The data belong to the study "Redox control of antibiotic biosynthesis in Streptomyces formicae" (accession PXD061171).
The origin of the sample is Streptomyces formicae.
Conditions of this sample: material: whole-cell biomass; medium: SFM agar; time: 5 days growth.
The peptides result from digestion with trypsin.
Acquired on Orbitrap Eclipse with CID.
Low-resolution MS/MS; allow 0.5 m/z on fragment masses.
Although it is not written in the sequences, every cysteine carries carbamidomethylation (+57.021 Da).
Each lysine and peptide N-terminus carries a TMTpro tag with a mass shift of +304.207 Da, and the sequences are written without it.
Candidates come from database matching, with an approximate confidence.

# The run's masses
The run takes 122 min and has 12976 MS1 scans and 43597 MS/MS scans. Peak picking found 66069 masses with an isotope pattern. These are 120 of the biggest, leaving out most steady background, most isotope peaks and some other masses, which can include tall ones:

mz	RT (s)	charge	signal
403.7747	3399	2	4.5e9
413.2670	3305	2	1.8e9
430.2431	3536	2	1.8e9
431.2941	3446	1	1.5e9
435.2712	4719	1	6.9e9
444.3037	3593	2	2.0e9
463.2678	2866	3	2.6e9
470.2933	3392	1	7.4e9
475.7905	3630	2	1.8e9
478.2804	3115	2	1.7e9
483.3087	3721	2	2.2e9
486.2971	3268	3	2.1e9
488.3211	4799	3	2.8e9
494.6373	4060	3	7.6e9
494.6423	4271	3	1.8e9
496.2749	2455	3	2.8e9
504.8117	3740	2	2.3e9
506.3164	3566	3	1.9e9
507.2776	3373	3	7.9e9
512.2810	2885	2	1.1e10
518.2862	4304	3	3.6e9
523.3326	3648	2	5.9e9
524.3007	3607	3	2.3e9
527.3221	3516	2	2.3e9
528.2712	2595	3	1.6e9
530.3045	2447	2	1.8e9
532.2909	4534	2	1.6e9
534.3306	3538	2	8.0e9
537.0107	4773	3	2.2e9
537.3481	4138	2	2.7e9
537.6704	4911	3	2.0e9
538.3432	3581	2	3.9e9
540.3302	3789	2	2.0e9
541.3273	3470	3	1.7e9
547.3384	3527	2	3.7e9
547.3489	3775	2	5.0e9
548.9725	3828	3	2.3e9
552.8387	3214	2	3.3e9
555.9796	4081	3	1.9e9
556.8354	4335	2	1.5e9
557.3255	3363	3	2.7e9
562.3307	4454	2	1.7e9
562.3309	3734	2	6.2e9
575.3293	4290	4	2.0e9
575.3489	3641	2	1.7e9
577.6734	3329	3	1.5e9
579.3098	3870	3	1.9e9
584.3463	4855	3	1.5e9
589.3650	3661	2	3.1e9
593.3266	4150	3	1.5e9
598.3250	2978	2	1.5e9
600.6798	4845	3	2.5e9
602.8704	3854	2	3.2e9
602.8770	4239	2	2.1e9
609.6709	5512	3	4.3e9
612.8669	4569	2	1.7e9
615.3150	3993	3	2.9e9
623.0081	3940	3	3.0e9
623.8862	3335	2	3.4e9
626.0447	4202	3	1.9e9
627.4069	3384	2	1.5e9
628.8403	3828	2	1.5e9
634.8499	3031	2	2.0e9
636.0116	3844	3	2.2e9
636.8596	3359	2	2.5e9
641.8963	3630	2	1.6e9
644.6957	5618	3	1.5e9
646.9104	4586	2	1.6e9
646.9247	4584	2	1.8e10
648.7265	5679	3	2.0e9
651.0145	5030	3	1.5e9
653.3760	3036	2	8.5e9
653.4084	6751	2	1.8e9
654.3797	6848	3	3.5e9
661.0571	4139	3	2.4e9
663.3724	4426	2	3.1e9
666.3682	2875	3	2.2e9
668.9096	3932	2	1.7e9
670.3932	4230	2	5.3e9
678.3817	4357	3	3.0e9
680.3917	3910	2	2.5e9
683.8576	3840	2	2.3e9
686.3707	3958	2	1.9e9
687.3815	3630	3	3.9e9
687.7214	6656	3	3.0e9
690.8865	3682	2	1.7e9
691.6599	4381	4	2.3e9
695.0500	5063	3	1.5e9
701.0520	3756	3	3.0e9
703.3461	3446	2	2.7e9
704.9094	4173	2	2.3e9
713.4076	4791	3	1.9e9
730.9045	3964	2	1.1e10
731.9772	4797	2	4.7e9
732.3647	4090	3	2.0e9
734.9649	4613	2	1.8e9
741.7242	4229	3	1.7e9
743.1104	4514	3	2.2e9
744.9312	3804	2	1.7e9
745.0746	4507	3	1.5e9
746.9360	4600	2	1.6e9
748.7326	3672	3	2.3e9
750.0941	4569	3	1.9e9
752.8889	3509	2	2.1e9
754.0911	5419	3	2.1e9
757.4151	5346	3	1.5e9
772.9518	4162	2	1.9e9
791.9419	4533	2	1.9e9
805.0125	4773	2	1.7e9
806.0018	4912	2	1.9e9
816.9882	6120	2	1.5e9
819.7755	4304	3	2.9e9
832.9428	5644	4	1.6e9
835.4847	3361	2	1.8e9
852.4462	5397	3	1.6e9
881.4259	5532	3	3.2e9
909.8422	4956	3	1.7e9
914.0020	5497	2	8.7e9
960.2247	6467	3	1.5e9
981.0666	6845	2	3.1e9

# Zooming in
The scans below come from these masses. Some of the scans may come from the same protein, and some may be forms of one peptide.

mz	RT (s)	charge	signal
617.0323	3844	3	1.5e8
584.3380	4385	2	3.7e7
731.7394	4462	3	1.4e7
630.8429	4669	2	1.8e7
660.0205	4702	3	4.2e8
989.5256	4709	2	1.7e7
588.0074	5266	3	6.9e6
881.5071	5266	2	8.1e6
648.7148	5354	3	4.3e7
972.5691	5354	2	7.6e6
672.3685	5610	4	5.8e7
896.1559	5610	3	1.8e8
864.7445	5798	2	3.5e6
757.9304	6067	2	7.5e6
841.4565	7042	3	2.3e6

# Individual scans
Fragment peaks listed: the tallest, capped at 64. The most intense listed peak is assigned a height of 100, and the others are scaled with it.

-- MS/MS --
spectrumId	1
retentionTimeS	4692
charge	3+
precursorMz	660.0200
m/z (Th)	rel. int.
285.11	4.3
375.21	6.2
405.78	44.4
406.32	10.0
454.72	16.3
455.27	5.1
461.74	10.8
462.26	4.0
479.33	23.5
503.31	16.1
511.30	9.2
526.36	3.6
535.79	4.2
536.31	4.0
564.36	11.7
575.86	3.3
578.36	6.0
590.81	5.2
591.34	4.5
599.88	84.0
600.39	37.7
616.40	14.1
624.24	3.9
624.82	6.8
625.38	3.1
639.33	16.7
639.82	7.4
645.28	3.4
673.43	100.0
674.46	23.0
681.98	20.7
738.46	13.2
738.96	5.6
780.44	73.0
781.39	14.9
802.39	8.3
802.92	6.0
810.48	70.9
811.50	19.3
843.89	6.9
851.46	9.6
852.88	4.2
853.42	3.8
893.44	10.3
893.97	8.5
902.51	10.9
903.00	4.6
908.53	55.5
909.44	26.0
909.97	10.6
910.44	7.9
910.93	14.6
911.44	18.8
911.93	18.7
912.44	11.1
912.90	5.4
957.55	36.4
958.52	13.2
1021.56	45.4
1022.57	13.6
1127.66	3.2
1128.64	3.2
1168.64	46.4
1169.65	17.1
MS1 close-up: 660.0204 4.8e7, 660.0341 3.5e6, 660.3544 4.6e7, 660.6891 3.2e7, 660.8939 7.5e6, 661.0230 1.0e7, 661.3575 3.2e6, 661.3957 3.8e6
Proposed peptide: SWSDAGLFHGIQTVR
Confidence in the match: 0.99
Interpreted peaks:
673.43  y6+
599.88  y11++
780.44  b4+
810.48  y7+
908.53  b6+
1168.64  b8+
1021.56  b7+
405.78  y7++
957.55  y8+
909.44  b6+ isotope
479.33  y8++
674.46  y6+ isotope
681.98  b10++
811.50  y7+ isotope
1169.65  b8+ isotope
454.72  b6++
503.31  y4+
781.39  b4+ isotope
616.40  y5+
1022.57  b7+ isotope
738.46  b11++
958.52  y8+ isotope
564.36  y10++
902.51  b14++
851.46  b5+
511.30  b7++
802.39  b12++
375.21  y3+
578.36  b2+
535.79  y9++
852.88  b13++
575.86  b8-H2O++
1127.66  y10+

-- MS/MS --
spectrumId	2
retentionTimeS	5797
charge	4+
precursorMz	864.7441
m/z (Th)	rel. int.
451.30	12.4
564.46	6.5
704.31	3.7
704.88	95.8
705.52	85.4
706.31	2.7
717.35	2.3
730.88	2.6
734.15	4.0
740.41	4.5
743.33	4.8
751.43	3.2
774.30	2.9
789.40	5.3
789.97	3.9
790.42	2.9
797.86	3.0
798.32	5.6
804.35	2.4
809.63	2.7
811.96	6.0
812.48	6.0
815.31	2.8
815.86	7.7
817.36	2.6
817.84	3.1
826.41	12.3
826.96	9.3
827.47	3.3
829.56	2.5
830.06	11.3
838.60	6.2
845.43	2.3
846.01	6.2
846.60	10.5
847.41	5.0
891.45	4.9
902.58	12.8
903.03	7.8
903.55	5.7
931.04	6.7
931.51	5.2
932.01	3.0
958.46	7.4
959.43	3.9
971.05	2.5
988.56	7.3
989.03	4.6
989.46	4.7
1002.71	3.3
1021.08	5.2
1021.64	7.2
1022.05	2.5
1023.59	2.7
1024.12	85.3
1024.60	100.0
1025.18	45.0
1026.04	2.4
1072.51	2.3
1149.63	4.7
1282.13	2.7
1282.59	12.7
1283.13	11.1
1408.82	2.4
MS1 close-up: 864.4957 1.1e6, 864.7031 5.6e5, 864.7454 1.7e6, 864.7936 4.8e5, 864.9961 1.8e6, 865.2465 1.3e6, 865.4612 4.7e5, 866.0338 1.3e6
Proposed peptide: HVLVNASPEALAALLGDAPPPPAEGAQLK as its M+1 isotope
Confidence in the match: 0.90
Interpreted peaks:
704.88  y11++
1024.12  b18++
902.58  b15++
451.30  y1+
826.41  y14++
988.56  b17++
564.46  y2+
846.01  b14++
1408.82  y11+

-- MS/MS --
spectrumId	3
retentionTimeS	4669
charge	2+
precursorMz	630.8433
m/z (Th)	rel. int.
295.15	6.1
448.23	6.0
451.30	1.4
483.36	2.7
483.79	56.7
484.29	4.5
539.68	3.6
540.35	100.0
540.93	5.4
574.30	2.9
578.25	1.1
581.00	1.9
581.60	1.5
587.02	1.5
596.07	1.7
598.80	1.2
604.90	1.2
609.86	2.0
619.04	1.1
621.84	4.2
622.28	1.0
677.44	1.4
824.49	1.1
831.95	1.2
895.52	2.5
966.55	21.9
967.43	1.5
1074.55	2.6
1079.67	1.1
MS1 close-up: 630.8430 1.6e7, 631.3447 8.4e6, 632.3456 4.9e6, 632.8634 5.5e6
Proposed peptide: YIDQAALY
Confidence in the match: 0.90
Interpreted peaks:
966.55  b6+
295.15  y2+
621.84  parent-H2O++
895.52  b5+
967.43  b6+ isotope
1079.67  b7+
824.49  b4+

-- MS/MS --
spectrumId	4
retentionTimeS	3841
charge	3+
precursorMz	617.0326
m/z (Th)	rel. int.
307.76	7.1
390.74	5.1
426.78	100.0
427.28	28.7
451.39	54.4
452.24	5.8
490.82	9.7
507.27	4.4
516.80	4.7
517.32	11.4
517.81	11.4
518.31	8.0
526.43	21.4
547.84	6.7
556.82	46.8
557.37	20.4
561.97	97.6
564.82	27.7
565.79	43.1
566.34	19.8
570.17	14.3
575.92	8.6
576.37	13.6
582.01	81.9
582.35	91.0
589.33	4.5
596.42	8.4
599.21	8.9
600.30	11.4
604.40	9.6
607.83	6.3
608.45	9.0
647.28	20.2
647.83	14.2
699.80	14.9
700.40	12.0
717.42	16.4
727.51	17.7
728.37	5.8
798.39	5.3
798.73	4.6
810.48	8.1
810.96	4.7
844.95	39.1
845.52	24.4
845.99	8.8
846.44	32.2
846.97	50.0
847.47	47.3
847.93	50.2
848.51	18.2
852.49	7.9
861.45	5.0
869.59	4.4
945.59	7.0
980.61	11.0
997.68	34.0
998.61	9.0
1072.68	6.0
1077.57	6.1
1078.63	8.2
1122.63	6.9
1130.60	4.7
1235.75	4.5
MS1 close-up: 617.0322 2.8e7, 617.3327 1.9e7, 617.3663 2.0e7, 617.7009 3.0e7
Proposed peptide: RYIDQAALYK
Confidence in the match: 0.99
Interpreted peaks:
426.78  b4++
561.97  b7++
451.39  y1+
556.82  y7++
997.68  y6+
526.43  b6++
727.51  y3+
699.80  b9++
517.32  b6-H2O++
980.61  b5+
490.82  b5++
604.40  y8-H2O++
998.61  y6+ isotope
596.42  a2+ or y2-H2O+
852.49  b4+
307.76  y2++
1122.63  b7+
547.84  y7-H2O++
452.24  y1+ isotope
728.37  y3+ isotope
798.39  y4+
1235.75  b8+
869.59  y5+

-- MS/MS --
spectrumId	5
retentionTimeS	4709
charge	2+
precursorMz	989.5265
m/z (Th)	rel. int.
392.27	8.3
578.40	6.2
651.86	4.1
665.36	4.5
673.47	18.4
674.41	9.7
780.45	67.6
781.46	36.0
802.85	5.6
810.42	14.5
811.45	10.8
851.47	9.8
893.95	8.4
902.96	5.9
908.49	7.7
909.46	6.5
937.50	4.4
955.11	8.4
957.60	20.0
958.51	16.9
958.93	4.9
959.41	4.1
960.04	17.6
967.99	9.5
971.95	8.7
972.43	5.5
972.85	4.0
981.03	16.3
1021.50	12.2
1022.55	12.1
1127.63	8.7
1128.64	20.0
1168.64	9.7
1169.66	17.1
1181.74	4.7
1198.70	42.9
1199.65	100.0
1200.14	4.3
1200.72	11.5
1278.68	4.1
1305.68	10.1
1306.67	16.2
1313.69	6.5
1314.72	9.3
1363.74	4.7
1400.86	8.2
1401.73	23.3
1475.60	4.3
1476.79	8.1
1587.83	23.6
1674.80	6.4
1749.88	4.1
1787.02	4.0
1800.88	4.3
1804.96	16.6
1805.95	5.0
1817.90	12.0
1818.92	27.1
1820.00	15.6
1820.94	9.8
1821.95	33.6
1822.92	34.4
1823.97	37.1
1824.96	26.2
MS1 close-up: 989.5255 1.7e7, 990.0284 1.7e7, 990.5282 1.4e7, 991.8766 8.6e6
The same neutral mass as scan 1, at another charge and at about the same time. Recurring here: that scan's b5+, b6+, b7+, b8+, y6+, y7+, y8+ and y10+.
Proposed peptide: SWSDAGLFHGIQTVR
Confidence in the match: 0.99
Interpreted peaks:
780.45  b4+
1198.70  y11+
781.46  b4+ isotope
957.60  y8+
673.47  y6+
810.42  y7+
1021.50  b7+
1305.68  b9+
851.47  b5+
1168.64  b8+
674.41  y6+ isotope
1127.63  y10+
392.27  b1+
1400.86  y13+
908.49  b6+
1313.69  y12+
578.40  b2+
1181.74  y11-NH3+
665.36  b3+
1787.02  b14-NH3+

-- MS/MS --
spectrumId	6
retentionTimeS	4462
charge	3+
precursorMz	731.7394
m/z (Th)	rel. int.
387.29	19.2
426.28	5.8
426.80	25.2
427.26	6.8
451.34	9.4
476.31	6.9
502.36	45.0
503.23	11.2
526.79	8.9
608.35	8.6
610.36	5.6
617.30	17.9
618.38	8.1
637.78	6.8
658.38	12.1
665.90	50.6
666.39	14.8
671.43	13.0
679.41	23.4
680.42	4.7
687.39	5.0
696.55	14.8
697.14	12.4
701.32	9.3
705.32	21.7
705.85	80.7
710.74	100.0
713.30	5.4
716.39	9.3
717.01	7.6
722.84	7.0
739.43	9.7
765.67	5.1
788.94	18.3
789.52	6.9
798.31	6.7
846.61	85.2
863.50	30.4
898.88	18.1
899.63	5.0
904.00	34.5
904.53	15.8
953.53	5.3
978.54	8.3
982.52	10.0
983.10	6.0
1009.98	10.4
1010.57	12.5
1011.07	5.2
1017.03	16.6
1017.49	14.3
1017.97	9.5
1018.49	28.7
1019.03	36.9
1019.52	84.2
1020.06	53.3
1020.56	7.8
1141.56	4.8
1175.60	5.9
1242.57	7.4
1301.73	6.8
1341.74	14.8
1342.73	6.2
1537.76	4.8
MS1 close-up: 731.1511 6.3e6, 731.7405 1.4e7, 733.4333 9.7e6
Proposed peptide: KDVTYDFVDDVIR
Confidence in the match: 0.99
Interpreted peaks:
846.61  b9++
665.90  b6++
502.36  y4+
904.00  b10++
863.50  y7+
426.80  b2++
387.29  y3+
788.94  b8++
617.30  y5+
1341.74  y11+
671.43  y11++
503.23  y4+ isotope
1009.98  b12++
739.43  b7++
716.39  y6+
526.79  b4++
608.35  b5++
978.54  y8+
618.38  y5+ isotope
1242.57  y10+
476.31  b3++
1342.73  y11+ isotope
953.53  b11++
1141.56  y9+

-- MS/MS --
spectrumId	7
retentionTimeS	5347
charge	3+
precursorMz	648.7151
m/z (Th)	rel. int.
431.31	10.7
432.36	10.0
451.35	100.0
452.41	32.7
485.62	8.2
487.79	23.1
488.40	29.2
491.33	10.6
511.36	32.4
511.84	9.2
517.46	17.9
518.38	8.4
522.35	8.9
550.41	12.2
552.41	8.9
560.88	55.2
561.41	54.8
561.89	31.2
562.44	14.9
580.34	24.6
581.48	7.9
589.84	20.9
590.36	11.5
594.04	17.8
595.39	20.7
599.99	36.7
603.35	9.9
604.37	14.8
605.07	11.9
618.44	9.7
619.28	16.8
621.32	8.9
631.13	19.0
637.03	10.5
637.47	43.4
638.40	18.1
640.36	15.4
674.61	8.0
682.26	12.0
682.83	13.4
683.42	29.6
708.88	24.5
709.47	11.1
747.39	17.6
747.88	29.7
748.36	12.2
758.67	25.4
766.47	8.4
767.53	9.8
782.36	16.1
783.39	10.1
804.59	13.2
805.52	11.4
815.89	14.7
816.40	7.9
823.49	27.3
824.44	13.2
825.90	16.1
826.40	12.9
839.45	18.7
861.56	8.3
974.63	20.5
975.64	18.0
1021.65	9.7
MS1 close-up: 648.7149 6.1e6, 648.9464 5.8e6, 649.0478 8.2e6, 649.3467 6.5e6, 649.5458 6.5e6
Proposed peptide: LVTSVGLFGEGEK
Confidence in the match: 0.99
Interpreted peaks:
451.35  y1+
561.41  b8++
637.47  y3+
452.41  y1+ isotope
823.49  y5+
580.34  y2+
589.84  b9++
974.63  b7+
638.40  y3+ isotope
517.46  b2+
747.39  b12++
804.59  b5+
824.44  y5+ isotope
431.31  b6++
618.44  b3+
518.38  b2+ isotope
766.47  y4+
861.56  b6+
581.48  y2+ isotope

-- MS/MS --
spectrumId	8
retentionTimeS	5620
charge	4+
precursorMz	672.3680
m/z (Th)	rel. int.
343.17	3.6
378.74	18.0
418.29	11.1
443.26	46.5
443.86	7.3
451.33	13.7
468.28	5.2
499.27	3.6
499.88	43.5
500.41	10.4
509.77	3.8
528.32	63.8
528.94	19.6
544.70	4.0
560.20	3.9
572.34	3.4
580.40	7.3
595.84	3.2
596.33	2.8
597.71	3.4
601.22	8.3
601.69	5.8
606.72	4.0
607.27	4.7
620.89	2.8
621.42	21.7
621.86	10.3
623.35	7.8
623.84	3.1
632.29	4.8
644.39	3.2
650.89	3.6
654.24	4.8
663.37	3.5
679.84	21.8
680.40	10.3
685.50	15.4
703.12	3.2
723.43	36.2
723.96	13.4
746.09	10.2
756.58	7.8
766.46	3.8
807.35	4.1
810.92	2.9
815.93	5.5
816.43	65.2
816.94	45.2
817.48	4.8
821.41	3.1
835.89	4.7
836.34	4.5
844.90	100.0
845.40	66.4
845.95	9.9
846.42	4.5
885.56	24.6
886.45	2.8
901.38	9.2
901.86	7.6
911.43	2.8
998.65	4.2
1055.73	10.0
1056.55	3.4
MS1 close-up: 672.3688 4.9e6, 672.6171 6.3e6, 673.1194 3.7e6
Proposed peptide: LPGIAELGWSPAATHDWEK
Confidence in the match: 0.99
Interpreted peaks:
844.90  y12++
816.43  y11++
528.32  b8++
443.26  b6++
723.43  y10++
885.56  b6+
679.84  y9++
621.42  b9++
378.74  b5++
685.50  b4+
451.33  y1+
418.29  b1+
1055.73  b8+
901.38  y13++
756.58  b5+
580.40  y2+
998.65  b7+
766.46  y3+
1056.55  b8+ isotope
572.34  b3+
886.45  b6+ isotope

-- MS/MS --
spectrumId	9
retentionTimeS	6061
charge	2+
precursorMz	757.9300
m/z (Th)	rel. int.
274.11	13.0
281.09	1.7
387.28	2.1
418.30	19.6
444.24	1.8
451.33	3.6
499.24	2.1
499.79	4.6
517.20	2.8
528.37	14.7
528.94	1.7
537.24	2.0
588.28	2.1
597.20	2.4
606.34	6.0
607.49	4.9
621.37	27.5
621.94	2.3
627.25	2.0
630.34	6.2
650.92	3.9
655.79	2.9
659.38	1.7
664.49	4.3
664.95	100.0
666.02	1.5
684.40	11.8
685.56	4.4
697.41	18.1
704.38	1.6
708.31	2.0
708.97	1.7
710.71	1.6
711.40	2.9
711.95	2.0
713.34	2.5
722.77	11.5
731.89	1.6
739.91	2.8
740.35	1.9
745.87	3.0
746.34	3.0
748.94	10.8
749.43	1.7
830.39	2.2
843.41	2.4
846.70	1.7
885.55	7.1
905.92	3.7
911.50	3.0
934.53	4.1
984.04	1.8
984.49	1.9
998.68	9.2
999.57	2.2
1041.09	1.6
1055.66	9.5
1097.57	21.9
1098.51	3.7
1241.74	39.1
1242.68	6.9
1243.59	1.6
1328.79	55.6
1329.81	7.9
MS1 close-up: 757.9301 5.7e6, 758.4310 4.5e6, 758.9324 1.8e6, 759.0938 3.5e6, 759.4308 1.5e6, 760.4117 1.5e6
Against scan 8, the neutral mass is about 1171.60 Da lighter. Shared peaks include scan 8's b1+, b6+, b7+ and b8+.
Proposed peptide: LPGIAELGWSPA
Confidence in the match: 0.99
Interpreted peaks:
1328.79  b10+
1241.74  b9+
1097.57  y11+
418.30  b1+
274.11  y3+
748.94  parent-H2O++
1055.66  b8+
998.68  b7+
1329.81  b10+ isotope
885.55  b6+
1242.68  b9+ isotope
630.34  y6+
1098.51  y11+ isotope
517.20  y5+
830.39  y8+
999.57  b7+ isotope
499.24  y5-H2O+

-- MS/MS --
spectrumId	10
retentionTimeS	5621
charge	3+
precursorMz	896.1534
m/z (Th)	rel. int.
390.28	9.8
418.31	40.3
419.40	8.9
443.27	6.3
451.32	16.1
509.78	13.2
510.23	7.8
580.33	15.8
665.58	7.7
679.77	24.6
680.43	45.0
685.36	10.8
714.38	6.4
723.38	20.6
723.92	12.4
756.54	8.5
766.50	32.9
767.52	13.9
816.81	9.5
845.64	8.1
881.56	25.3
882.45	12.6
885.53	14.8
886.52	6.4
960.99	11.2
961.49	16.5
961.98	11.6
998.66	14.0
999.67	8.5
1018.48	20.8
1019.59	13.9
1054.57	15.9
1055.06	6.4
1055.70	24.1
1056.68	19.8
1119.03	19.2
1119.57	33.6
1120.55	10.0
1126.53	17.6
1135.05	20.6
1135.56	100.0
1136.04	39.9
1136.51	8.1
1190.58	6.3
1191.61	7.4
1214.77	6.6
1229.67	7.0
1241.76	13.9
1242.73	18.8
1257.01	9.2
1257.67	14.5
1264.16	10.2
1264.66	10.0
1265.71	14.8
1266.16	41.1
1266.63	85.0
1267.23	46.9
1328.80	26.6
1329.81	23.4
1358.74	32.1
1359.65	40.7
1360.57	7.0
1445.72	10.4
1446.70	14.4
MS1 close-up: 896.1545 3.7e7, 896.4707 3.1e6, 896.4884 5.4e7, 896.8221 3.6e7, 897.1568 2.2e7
Same neutral mass as scan 8, in a different charge state and at about the same time. The peaks in common include scan 8's b7+, b8+, y1+, y2+, y3+, y9++, y10++ and y11++.
Proposed peptide: LPGIAELGWSPAATHDWEK
Confidence in the match: 0.99
Interpreted peaks:
1135.56  y18++
418.31  b1+
1119.57  y6+
766.50  y3+
1358.74  y9+
1328.80  b10+
881.56  y4+
679.77  y9++
1055.70  b8+
1329.81  b10+ isotope
1018.48  y5+
723.38  y10++
1056.68  b8+ isotope
1119.03  b18++
961.49  b16++
451.32  y1+
580.33  y2+
885.53  b6+
998.66  b7+
1019.59  y5+ isotope
1241.76  b9+
767.52  y3+ isotope
509.78  y5++
882.45  y4+ isotope
685.36  b4+
1445.72  y10+
1120.55  y6+ isotope
390.28  a1+
816.81  y11++
419.40  b1+ isotope
999.67  b7+ isotope
756.54  b5+
714.38  y10-H2O++
886.52  b6+ isotope
443.27  b6++
1190.58  y7+

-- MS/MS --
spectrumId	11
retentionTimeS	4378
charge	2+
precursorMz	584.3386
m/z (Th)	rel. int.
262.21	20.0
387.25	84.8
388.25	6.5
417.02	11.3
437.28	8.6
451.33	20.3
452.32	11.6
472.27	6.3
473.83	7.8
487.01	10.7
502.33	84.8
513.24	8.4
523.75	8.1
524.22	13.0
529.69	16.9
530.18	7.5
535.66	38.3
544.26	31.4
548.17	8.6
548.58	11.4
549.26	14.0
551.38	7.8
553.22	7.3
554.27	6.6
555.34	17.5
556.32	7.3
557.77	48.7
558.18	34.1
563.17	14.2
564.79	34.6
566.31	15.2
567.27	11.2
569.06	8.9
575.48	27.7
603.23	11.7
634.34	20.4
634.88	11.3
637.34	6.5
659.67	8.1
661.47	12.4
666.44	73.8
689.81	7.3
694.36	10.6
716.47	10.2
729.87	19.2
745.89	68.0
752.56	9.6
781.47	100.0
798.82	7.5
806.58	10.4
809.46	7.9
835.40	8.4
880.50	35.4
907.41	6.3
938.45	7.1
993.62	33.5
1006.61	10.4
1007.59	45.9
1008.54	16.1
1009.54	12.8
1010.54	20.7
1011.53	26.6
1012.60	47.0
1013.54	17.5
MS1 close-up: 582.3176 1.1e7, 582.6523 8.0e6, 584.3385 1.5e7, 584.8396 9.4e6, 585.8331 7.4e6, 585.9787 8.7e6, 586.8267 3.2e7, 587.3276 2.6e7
Compared with scan 6, the neutral mass is about 1025.53 Da lighter. Recurring here: scan 6's y3+, y4+ and y6+.
Proposed peptide: FVDDVIR
Confidence in the match: 0.98
Interpreted peaks:
781.47  b4+
387.25  y3+
502.33  y4+
666.44  b3+
880.50  b5+
993.62  b6+
575.48  parent-H2O++
452.32  b1+
716.47  y6+
551.38  b2+
388.25  y3+ isotope

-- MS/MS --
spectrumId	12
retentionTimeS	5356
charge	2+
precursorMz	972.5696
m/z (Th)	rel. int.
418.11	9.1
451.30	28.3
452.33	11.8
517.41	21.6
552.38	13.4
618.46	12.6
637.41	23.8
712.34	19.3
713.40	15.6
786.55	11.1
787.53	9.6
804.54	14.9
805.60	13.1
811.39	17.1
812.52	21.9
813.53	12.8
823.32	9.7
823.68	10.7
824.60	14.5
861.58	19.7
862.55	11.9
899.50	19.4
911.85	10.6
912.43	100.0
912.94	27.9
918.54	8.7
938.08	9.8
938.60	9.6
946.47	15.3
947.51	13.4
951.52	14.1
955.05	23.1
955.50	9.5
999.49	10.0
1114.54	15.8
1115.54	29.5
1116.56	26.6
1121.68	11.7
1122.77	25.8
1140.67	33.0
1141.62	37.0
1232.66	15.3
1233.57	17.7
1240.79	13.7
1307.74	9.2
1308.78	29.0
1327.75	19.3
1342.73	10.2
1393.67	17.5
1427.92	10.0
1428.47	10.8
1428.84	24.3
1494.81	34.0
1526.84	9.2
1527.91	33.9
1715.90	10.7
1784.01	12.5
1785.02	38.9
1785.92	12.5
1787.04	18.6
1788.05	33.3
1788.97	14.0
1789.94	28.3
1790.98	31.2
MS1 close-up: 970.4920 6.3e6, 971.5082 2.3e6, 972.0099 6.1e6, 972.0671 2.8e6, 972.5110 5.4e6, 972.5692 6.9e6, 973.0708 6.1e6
The same neutral mass as scan 7, at another charge and at about the same time. Shared peaks include scan 7's b2+, b3+, b5+, b6+, y1+ and y3+.
Proposed peptide: LVTSVGLFGEGEK
Confidence in the match: 0.99
Interpreted peaks:
1140.67  y8+
1308.78  y10-H2O+
451.30  y1+
637.41  y3+
517.41  b2+
861.58  b6+
804.54  b5+
618.46  b3+
862.55  b6+ isotope
452.33  y1+ isotope
1121.68  b8+
786.55  b5-H2O+
1427.92  y11+
1307.74  b10+
1526.84  y12+

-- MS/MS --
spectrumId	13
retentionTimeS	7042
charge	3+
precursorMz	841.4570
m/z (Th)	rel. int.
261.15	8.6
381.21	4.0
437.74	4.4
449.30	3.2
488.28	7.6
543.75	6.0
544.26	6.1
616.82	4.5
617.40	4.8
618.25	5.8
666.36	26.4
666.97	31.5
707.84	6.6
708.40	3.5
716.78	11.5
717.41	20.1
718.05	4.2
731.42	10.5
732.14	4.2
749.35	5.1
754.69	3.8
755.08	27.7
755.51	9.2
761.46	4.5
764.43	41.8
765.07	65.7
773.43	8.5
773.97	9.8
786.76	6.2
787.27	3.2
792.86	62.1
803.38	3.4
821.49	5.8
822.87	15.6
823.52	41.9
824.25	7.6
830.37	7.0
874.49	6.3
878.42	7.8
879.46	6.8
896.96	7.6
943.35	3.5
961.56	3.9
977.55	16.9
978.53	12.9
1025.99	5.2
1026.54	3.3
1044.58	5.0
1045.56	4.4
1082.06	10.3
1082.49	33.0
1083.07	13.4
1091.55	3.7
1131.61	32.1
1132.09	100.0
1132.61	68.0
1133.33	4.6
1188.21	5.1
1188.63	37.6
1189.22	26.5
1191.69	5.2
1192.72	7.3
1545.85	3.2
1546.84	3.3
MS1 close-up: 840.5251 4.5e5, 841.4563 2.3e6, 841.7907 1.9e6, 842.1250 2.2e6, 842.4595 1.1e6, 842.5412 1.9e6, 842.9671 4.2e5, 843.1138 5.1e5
Proposed peptide: AGDAAALTEQVTIVFEELVIE
Confidence in the match: 0.90
Interpreted peaks:
1132.09  b19++
764.43  b13-H2O++
1188.63  b20++
1082.49  b18++
666.36  b11++
977.55  y8+
822.87  b14++
978.53  y8+ isotope
716.78  b12++
731.42  y6+
261.15  y2+
773.43  b13++
878.42  y7+
874.49  b7+
1191.69  y10+
761.46  b6+
616.82  b10++
1546.84  b13+ isotope
1545.85  b13+

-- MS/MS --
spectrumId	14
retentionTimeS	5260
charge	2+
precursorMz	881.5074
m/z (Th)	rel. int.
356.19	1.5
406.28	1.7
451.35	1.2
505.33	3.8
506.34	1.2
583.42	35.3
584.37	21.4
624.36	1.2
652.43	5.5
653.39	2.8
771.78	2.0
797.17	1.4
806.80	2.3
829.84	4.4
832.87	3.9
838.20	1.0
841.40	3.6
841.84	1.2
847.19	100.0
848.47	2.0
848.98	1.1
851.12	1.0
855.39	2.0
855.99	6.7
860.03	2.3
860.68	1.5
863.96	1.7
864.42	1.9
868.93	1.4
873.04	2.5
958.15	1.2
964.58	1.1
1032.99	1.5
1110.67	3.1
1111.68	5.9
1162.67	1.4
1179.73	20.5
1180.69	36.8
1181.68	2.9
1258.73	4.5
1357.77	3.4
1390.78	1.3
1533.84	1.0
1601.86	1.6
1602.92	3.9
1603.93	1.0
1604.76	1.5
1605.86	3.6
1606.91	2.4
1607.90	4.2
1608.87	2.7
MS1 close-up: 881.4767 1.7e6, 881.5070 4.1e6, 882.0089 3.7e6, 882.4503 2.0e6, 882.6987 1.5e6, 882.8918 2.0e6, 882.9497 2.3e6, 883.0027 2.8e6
Proposed peptide: TVFPTLTDPLPTR
Confidence in the match: 0.90
Interpreted peaks:
583.42  y5+
1179.73  b8+
652.43  b3+
1258.73  b9-H2O+
505.33  b2+
1110.67  y10+
653.39  b3+ isotope
506.34  b2+ isotope

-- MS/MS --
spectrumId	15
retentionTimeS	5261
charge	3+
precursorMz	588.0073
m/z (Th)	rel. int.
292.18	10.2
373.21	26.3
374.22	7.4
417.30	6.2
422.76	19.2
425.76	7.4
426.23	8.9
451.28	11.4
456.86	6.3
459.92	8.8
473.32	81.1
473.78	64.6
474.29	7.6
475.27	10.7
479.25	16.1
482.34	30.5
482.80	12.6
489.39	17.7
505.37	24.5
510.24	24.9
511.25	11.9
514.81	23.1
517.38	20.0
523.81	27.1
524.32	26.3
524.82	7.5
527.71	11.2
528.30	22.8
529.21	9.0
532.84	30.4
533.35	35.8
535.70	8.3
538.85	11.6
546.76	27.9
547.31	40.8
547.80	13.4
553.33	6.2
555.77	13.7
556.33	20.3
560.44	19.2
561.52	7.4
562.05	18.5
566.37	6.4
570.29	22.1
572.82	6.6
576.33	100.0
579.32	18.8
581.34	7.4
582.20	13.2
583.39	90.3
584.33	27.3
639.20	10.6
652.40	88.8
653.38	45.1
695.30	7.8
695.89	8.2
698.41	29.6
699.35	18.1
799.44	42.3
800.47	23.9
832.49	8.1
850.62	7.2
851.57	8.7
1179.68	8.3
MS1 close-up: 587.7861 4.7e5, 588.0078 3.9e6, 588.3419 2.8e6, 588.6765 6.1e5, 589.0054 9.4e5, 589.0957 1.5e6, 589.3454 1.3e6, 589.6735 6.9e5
The same neutral mass as scan 14, at another charge and at about the same time. Recurring here: scan 14's b2+, b3+, b8+ and y5+.
Proposed peptide: TVFPTLTDPLPTR
Confidence in the match: 0.99
Interpreted peaks:
583.39  y5+
652.40  b3+
473.32  b6-H2O++
653.38  b3+ isotope
799.44  y7+
482.34  b6++
532.84  b7++
698.41  y6+
584.33  y5+ isotope
523.81  b7-H2O++
373.21  y3+
505.37  b2+
800.47  y7+ isotope
555.77  y10++
582.20  parent-H2O+++
639.20  b9++
292.18  y5++
1179.68  b8+
695.89  b10++
832.49  b5-H2O+
374.22  y3+ isotope
581.34  b8-H2O++
425.76  b5++
850.62  b5+
566.37  y5-NH3+
456.86  y8++

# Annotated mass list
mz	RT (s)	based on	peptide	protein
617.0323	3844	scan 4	RYIDQAALYK	beta-N-acetylhexosaminidase (A0A291Q8Z3)
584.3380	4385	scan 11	FVDDVIR	beta-N-acetylhexosaminidase (A0A291Q8Z3)
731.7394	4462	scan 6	KDVTYDFVDDVIR	beta-N-acetylhexosaminidase (A0A291Q8Z3)
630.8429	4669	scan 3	YIDQAALY	beta-N-acetylhexosaminidase (A0A291Q8Z3)
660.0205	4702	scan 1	SWSDAGLFHGIQTVR	beta-N-acetylhexosaminidase (A0A291Q8Z3)
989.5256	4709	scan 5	SWSDAGLFHGIQTVR	beta-N-acetylhexosaminidase (A0A291Q8Z3)
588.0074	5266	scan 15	TVFPTLTDPLPTR	Beta-carotene ketolase (A0A291QMH0)
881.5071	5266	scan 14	TVFPTLTDPLPTR	Beta-carotene ketolase (A0A291QMH0)
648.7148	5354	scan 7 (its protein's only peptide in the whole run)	LVTSVGLFGEGEK	Multimodular transpeptidase-transglycosylase (A0A291QEN7) (rests on one peptide)
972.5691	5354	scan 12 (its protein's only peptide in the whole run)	LVTSVGLFGEGEK	Multimodular transpeptidase-transglycosylase (A0A291QEN7) (rests on one peptide)
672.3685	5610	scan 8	LPGIAELGWSPAATHDWEK	beta-N-acetylhexosaminidase (A0A291Q8Z3)
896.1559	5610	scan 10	LPGIAELGWSPAATHDWEK	beta-N-acetylhexosaminidase (A0A291Q8Z3)
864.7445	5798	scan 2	HVLVNASPEALAALLGDAPPPPAEGAQLK as its M+1 isotope	Beta-carotene ketolase (A0A291QMH0)
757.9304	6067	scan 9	LPGIAELGWSPA	beta-N-acetylhexosaminidase (A0A291Q8Z3)
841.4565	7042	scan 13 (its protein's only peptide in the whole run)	AGDAAALTEQVTIVFEELVIE	Phage tail protein (A0A291QFY7) (rests on one peptide)

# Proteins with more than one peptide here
- Scans 1, 3, 4, 5, 6, 8, 9, 10 and 11: 7 peptides of beta-N-acetylhexosaminidase (KY5_2925c, A0A291Q8Z3). These scans cover residues 136-150, 201-210, 314-326 and 489-507 of its 537 residues.
- Scans 2, 14 and 15: 2 peptides of Beta-carotene ketolase (KY5_7666, A0A291QMH0). These scans cover residues 141-153 and 284-312 of its 516 residues.